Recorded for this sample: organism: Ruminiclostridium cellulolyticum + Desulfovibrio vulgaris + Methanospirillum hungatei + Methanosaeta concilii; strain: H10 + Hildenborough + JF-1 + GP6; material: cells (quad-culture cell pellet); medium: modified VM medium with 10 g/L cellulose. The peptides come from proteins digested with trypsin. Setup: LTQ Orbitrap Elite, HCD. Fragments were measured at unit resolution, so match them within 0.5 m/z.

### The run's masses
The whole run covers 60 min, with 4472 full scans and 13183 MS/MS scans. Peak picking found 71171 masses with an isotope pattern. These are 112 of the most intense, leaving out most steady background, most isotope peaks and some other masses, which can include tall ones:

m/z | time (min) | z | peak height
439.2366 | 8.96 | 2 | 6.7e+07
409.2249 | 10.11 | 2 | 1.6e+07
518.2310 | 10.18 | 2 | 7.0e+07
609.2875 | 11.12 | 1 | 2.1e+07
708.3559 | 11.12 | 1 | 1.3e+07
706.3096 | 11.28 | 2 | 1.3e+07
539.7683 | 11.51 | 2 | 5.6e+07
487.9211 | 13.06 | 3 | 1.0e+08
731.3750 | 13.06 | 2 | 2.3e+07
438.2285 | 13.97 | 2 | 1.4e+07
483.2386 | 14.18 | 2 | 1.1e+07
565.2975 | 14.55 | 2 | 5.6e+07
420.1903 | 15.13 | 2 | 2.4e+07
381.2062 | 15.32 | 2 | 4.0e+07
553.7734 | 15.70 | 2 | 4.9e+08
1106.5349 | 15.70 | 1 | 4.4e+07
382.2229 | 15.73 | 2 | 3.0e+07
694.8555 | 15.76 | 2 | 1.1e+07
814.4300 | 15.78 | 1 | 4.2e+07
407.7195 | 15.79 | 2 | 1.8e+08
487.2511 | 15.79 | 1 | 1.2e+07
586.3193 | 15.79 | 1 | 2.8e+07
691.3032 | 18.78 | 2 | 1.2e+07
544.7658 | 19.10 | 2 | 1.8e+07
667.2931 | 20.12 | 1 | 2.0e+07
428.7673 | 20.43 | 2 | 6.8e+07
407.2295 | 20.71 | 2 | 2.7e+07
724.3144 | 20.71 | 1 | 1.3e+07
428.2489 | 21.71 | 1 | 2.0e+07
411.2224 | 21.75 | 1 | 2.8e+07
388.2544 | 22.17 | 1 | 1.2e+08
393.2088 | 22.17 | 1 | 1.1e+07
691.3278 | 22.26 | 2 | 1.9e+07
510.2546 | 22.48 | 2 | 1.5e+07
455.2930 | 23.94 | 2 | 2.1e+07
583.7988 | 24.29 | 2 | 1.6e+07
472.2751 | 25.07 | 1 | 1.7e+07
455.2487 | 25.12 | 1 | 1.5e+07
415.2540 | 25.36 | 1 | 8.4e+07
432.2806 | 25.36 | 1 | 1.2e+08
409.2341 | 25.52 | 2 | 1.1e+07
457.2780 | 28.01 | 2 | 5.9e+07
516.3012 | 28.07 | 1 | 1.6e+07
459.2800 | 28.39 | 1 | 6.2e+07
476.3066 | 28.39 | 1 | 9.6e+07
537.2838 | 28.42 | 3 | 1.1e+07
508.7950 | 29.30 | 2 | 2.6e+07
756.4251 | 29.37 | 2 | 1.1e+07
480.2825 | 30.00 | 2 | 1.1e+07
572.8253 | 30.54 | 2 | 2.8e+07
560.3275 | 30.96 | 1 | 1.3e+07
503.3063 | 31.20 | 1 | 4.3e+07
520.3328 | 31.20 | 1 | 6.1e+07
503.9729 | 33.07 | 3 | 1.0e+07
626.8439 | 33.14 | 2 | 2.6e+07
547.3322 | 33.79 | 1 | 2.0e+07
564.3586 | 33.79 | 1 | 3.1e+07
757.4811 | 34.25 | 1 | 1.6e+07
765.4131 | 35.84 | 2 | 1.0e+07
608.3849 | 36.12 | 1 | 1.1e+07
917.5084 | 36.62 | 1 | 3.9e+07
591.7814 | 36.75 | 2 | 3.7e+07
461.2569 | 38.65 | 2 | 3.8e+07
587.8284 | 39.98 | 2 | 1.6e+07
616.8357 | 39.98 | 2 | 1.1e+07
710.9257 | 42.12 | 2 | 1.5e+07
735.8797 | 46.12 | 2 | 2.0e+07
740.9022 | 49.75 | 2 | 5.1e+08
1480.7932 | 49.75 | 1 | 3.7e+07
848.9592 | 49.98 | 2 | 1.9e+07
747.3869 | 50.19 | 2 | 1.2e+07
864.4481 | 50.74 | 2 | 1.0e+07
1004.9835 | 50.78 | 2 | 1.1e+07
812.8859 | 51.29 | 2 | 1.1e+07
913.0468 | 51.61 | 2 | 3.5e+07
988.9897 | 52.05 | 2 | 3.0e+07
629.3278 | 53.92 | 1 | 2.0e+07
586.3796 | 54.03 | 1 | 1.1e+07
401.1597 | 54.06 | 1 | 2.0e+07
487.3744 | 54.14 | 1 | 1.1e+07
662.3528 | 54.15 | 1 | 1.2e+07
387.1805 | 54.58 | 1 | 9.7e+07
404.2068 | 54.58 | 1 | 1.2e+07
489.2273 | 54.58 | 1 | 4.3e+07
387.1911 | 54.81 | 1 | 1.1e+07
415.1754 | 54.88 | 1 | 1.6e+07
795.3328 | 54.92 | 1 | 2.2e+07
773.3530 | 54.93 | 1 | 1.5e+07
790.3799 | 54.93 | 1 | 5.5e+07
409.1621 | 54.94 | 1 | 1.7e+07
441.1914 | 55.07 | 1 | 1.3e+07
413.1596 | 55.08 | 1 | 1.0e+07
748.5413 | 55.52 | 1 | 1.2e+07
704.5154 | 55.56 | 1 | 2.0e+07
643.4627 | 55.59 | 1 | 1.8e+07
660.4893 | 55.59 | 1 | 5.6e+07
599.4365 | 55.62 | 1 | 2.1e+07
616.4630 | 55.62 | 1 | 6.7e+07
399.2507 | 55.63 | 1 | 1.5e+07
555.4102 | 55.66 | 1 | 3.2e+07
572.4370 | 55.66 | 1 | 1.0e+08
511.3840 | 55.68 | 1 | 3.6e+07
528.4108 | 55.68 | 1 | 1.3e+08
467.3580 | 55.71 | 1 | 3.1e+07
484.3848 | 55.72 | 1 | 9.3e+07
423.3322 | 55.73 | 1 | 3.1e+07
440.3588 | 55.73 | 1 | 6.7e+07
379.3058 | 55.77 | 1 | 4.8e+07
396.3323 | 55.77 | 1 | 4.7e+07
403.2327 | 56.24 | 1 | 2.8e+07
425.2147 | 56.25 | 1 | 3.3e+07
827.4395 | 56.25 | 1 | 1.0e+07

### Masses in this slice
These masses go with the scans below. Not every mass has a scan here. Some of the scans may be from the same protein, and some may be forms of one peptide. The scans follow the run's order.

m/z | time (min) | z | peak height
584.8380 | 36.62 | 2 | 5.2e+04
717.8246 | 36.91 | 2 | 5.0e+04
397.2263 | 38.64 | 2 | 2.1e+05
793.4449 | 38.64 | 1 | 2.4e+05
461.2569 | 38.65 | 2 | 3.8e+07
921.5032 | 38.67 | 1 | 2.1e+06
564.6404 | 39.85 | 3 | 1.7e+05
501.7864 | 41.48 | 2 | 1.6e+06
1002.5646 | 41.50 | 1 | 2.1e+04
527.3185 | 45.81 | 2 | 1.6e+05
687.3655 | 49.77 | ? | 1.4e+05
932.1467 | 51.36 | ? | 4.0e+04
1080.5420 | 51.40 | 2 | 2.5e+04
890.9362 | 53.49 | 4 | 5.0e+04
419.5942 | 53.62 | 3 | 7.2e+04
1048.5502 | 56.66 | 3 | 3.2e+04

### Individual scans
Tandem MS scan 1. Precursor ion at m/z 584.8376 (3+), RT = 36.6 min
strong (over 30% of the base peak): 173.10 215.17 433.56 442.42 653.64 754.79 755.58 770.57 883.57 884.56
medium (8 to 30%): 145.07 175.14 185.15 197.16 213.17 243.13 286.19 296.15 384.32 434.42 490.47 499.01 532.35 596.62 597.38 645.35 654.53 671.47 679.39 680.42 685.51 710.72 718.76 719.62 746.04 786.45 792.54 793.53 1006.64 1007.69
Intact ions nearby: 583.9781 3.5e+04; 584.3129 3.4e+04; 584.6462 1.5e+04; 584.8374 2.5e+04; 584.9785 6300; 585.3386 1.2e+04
Call: not identified

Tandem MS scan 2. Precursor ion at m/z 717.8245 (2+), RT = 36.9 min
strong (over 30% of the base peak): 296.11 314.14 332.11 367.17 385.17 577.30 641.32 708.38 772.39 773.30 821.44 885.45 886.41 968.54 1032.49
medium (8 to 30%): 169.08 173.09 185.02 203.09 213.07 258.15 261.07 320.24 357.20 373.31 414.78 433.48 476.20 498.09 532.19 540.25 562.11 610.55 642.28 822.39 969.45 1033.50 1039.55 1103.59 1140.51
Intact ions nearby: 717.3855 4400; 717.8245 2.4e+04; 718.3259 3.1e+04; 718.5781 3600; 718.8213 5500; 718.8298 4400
Call: ETTAFLMTSM[+15.9949]MR (0.55) / ETTAFLMTSMM[+15.9949]R (0.45)
These differ only in where the modification sits.
Protein: Penicillin-binding protein 1A (Ccel_2876, B8I870)
Peak annotations, taking the likeliest candidate: a2 = 203.09; b2-18 = 213.07; b3-18 = 314.14; b3 = 332.11; b4-18 = 385.17; b5-18 = 532.19; y4 = 540.25; y5 = 641.32; y5+i = 642.28; parent-18(2+) = 708.38; y6 = 772.39; y6+i = 773.30; y7 = 885.45; y7+i = 886.41; y8 = 1032.49; y8+i = 1033.50; y9 = 1103.59

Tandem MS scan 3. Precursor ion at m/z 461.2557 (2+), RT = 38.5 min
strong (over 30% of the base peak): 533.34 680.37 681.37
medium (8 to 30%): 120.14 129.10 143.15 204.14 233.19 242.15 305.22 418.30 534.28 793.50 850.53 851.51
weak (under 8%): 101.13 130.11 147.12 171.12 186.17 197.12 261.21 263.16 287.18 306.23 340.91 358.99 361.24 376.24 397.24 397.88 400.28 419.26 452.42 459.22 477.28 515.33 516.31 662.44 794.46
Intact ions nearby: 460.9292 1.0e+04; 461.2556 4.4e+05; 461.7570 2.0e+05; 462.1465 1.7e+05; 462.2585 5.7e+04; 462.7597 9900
Call: AGLFDLTGK (0.99)
Protein: Short-chain dehydrogenase/reductase SDR (Ccel_2618, B8I6V4)
Peak annotations: a2 = 101.13; Imm-F = 120.14; b2 = 129.10; y1 = 147.12; y2-18 = 186.17; y2 = 204.14; b3 = 242.15; y3-18 = 287.18; y3 = 305.22; y6(2+) = 340.91; a4 = 361.24; y7(2+) = 397.24; y4-18 = 400.28; y4 = 418.30; y4+i = 419.26; parent-18(2+) = 452.42; y5-18 = 515.33; y5-17 = 516.31; y5 = 533.34; y5+i = 534.28; y6-18 = 662.44; y6 = 680.37; y6+i = 681.37; y7 = 793.50; y7+i = 794.46; y8 = 850.53; y8+i = 851.51

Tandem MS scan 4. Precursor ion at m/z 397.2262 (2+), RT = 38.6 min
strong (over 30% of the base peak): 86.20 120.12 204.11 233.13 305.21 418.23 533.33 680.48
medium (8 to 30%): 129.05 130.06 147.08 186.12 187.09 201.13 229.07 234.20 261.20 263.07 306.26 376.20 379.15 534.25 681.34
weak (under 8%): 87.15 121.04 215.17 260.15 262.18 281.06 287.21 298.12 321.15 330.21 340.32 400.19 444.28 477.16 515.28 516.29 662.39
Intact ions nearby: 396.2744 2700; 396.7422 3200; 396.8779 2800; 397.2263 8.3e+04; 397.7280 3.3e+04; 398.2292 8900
Against scan 3, the neutral mass is about 128.06 Da lighter. The two peak together, so the shorter may have broken off the longer in the ion source. Recurring here: that scan's y1, y2, y3, y4, y5 and y6.
Call: LFDLTGK (0.99)
Protein: Short-chain dehydrogenase/reductase SDR (Ccel_2618, B8I6V4)
Peak annotations: Imm-F = 120.12; y1-18 = 129.05; y1 = 147.08; y2-18 = 186.12; y2 = 204.11; a2 = 233.13; b2 = 261.20; y3-18 = 287.21; y3 = 305.21; b3 = 376.20; y4-18 = 400.19; y4 = 418.23; y5-18 = 515.28; y5-17 = 516.29; y5 = 533.33; y5+i = 534.25; y6-18 = 662.39; y6 = 680.48; y6+i = 681.34

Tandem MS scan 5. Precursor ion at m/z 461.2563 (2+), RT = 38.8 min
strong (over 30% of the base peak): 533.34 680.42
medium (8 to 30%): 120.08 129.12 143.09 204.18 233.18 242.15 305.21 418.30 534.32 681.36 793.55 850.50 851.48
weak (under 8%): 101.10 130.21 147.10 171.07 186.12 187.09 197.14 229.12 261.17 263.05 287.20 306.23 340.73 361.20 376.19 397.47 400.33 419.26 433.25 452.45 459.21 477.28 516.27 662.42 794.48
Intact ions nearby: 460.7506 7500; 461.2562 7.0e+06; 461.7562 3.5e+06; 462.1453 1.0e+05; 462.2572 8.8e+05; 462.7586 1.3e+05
Same precursor as scan 3 and at about the same time. Shared peaks include that scan's y3, y4, y5, y6, y6(2+), y7, y7(2+) and y8.
Call: AGLFDLTGK (0.99)
Protein: Short-chain dehydrogenase/reductase SDR (Ccel_2618, B8I6V4)
Peak annotations: a2 = 101.10; Imm-F = 120.08; b2 = 129.12; y1 = 147.10; y2-18 = 186.12; y2 = 204.18; b3 = 242.15; y3-18 = 287.20; y3 = 305.21; y6(2+) = 340.73; y7(2+) = 397.47; y4-18 = 400.33; y4 = 418.30; y4+i = 419.26; parent-18(2+) = 452.45; y5-17 = 516.27; y5 = 533.34; y5+i = 534.32; y6-18 = 662.42; y6 = 680.42; y6+i = 681.36; y7 = 793.55; y7+i = 794.48; y8 = 850.50; y8+i = 851.48

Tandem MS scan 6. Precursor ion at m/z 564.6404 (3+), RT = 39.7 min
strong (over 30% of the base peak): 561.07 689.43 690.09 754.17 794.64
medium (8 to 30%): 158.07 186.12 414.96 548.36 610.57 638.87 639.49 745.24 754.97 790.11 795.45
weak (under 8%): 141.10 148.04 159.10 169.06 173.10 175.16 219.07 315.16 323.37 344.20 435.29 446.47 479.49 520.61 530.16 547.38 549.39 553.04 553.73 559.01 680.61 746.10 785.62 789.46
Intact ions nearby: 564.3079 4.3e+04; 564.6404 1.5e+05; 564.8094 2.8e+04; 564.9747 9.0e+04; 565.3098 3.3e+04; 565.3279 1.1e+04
Call: NAETGVYEGLLTIRR (0.99)
Protein: Penicillin-binding protein 1A (Ccel_2876, B8I870)
Peak annotations: a2 or y1-17 = 158.07; b2-17 = 169.06; y1 = 175.16; b2 = 186.12; b3 = 315.16; y7(2+) = 414.96; y8(2+) = 479.49; y9(2+) = 561.07; y10(2+) = 610.57; y11(2+) = 638.87; y12(2+) = 689.43; y13-18(2+) or y13-17(2+) = 745.24; y13(2+) = 754.17; y14(2+) = 789.46

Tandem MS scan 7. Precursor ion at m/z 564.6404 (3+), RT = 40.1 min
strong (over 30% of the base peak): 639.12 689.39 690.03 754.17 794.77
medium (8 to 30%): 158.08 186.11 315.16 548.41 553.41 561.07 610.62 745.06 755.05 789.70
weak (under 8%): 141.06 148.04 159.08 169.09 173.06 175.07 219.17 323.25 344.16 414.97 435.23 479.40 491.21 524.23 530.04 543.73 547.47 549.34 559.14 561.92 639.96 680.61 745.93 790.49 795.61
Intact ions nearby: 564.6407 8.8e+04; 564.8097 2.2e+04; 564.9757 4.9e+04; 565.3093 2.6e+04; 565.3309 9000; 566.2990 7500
The same precursor as scan 6 and at about the same time. The peaks in common include that scan's y7(2+), y8(2+), y9(2+), y10(2+), y11(2+), y12(2+), y13(2+) and y14(2+).
Call: NAETGVYEGLLTIRR (0.99)
Protein: Penicillin-binding protein 1A (Ccel_2876, B8I870)
Peak annotations: a2 or y1-17 = 158.08; b2-17 = 169.09; y1 = 175.07; b2 = 186.11; b3 = 315.16; y7(2+) = 414.97; y8(2+) = 479.40; y9(2+) = 561.07; y10(2+) = 610.62; y11(2+) = 639.12; y12(2+) = 689.39; y13-18(2+) = 745.06; y13(2+) = 754.17; y14(2+) = 789.70

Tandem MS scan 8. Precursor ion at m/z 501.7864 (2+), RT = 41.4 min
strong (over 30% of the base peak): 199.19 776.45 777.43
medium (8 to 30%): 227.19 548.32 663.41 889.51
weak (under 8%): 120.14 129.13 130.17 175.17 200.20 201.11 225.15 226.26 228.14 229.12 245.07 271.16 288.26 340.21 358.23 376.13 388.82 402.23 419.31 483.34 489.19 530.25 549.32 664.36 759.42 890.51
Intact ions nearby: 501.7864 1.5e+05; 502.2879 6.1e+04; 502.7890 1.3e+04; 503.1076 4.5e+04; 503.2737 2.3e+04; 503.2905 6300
Call: IILDEMLR (0.99)
Protein: Penicillin-binding protein 1A (Ccel_2876, B8I870)
Peak annotations: y1 = 175.17; a2 = 199.19; b2 = 227.19; y2 = 288.26; y3 = 419.31; y4 = 548.32; y4+i = 549.32; y5 = 663.41; y5+i = 664.36; y6 = 776.45; y6+i = 777.43; y7 = 889.51; y7+i = 890.51

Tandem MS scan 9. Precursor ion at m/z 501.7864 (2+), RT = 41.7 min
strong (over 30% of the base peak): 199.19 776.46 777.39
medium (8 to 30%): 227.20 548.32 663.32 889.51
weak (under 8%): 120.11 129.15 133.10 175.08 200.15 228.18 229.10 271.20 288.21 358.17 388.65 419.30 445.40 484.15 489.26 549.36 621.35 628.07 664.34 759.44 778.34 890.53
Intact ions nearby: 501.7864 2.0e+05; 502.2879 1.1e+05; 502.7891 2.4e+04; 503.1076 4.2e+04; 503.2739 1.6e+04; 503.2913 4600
The same precursor as scan 8 and at about the same time. Shared peaks include that scan's b2, y1, y2, y3, y4, y5, y6 and y7.
Call: IILDEMLR (0.99)
Protein: Penicillin-binding protein 1A (Ccel_2876, B8I870)
Peak annotations: y1 = 175.08; a2 = 199.19; b2 = 227.20; y2 = 288.21; y3 = 419.30; y4 = 548.32; y4+i = 549.36; y5 = 663.32; y5+i = 664.34; y6 = 776.46; y6+i = 777.39; y7 = 889.51; y7+i = 890.53

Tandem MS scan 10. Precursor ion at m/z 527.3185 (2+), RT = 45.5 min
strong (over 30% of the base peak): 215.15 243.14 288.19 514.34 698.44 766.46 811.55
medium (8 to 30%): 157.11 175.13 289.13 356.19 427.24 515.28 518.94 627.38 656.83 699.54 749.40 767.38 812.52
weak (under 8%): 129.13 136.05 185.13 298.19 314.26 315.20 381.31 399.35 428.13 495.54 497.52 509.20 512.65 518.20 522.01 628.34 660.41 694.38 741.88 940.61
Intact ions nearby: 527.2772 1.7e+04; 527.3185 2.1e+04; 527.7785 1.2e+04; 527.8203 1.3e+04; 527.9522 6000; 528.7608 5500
Call: LELAIPELR (0.99)
Protein: Regulatory protein DeoR (Ccel_0680, B8I7D6)
Peak annotations: y1-18 = 157.11; y1 = 175.13; a2 = 215.15; b2 = 243.14; y2 = 288.19; y5(2+) = 314.26; b3 = 356.19; b4 = 427.24; b4+i = 428.13; y4 = 514.34; y4+i = 515.28; y5 = 627.38; y5+i = 628.34; y6 = 698.44; y6+i = 699.54; b7-17 = 749.40; b7 = 766.46; b7+i = 767.38; y7 = 811.55; y7+i = 812.52; y8 = 940.61

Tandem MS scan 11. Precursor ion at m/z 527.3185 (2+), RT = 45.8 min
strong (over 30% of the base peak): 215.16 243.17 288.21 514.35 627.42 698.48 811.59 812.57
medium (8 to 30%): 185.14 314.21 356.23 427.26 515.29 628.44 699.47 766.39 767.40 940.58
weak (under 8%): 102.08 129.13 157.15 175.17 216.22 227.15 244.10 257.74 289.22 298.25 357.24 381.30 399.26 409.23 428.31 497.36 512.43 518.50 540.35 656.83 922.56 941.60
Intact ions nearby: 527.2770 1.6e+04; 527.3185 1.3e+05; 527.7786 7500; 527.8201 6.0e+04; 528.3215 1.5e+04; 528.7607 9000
Same precursor as scan 10 and at about the same time. Recurring here: scan 10's y1, y2, y4, y5, y5(2+), y6, y7 and y8.
Call: LELAIPELR (0.99)
Protein: Regulatory protein DeoR (Ccel_0680, B8I7D6)
Peak annotations: y1-18 = 157.15; y1 = 175.17; a2 = 215.16; b2 = 243.17; y4(2+) = 257.74; y2 = 288.21; y5(2+) = 314.21; b3 = 356.23; b3+i = 357.24; b4-18 = 409.23; b4 = 427.26; b4+i = 428.31; y4-17 = 497.36; a5 = 512.43; y4 = 514.35; y4+i = 515.29; parent-18(2+) = 518.50; b5 = 540.35; y5 = 627.42; y5+i = 628.44; y6 = 698.48; y6+i = 699.47; b7 = 766.39; b7+i = 767.40; y7 = 811.59; y7+i = 812.57; y8-18 = 922.56; y8 = 940.58; y8+i = 941.60

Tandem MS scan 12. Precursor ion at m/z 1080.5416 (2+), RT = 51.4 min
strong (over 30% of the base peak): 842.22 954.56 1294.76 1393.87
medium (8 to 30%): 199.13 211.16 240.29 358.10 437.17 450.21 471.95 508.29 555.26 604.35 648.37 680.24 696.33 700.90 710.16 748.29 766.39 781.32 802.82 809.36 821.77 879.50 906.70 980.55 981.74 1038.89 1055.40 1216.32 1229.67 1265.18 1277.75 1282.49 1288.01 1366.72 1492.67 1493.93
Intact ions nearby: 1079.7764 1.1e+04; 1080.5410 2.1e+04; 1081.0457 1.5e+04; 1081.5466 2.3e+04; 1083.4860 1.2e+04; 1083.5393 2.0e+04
Call: no reliable match

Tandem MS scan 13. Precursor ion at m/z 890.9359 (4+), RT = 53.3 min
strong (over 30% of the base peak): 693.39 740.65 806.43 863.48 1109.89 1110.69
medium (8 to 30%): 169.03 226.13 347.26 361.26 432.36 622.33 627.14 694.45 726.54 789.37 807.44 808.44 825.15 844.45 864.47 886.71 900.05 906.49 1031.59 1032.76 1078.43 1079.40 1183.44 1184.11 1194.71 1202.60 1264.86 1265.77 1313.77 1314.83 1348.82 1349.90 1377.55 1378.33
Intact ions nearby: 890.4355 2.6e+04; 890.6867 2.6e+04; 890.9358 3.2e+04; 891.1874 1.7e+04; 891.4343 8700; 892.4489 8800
Call: HGITVNAIGPAYFPSEM[+15.9949]TDDILANEDFHNLIK selected as M+2 (0.75) / HGITVNAIGPAYFPSEM[+15.9949]TDDILAN[+0.9840]EDFHNLIK selected as M+1 (0.10)
A deamidated peptide is hard to tell from a heavier isotope of the unmodified one.
Protein: Short-chain dehydrogenase/reductase SDR (Ccel_2618, B8I6V4)
Peak annotations, taking the likeliest candidate: b7(2+) = 347.26; b9(2+) = 432.36; b6 = 622.33; b7 = 693.39; b7+i = 694.45; y20(3+) or b8-17 = 789.37; b8 = 806.43; b8+i = 807.44; b9 = 863.48; b9+i = 864.47; b11 = 1031.59; b11+i = 1032.76; y19(2+) = 1109.89; y20(2+) = 1183.44; b12 = 1194.71; y21(2+) = 1264.86; y11 or a13 = 1313.77; y23(2+) = 1348.82; y24(2+) = 1377.55

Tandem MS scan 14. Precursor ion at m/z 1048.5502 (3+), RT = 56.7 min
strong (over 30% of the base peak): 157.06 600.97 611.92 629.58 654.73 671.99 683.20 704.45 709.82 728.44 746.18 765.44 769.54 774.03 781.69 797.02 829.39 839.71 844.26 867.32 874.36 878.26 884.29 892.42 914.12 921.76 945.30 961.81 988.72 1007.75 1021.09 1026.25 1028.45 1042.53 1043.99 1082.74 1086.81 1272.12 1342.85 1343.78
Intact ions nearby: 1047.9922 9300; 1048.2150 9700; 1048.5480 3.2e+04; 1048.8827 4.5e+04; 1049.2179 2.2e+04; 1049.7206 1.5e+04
Call: none found

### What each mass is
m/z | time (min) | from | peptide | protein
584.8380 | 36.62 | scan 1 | no label | -
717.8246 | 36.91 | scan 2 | ETTAFLMTSM[+15.9949]MR (site uncertain) | Penicillin-binding protein 1A (B8I870)
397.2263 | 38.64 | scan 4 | LFDLTGK | Short-chain dehydrogenase/reductase SDR (B8I6V4)
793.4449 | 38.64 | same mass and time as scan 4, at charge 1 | LFDLTGK | Short-chain dehydrogenase/reductase SDR (B8I6V4)
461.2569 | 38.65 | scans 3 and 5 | AGLFDLTGK | Short-chain dehydrogenase/reductase SDR (B8I6V4)
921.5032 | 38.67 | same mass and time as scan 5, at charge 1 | AGLFDLTGK | Short-chain dehydrogenase/reductase SDR (B8I6V4)
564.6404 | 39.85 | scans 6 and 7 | NAETGVYEGLLTIRR | Penicillin-binding protein 1A (B8I870)
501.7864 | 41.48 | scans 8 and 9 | IILDEMLR | Penicillin-binding protein 1A (B8I870)
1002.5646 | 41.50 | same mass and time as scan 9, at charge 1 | IILDEMLR | Penicillin-binding protein 1A (B8I870)
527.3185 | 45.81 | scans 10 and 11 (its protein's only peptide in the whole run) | LELAIPELR | Regulatory protein DeoR (B8I7D6) (rests on one peptide)
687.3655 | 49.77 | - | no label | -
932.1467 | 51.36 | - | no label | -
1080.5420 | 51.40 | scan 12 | no label | -
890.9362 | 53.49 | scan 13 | HGITVNAIGPAYFPSEM[+15.9949]TDDILANEDFHNLIK selected as M+2 (uncertain) | Short-chain dehydrogenase/reductase SDR (B8I6V4)
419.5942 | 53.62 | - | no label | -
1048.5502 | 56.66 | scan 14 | no label | -

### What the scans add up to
- Scans 2, 6, 7, 8 and 9: 3 peptides of Penicillin-binding protein 1A (Ccel_2876, B8I870). These scans cover residues 258-265, 455-469 and 570-581 of its 861 residues.
- Scans 3, 4, 5 and 13: 3 peptides of Short-chain dehydrogenase/reductase SDR (Ccel_2618, B8I6V4). These scans cover residues 2-10 and 181-212 of its 255 residues.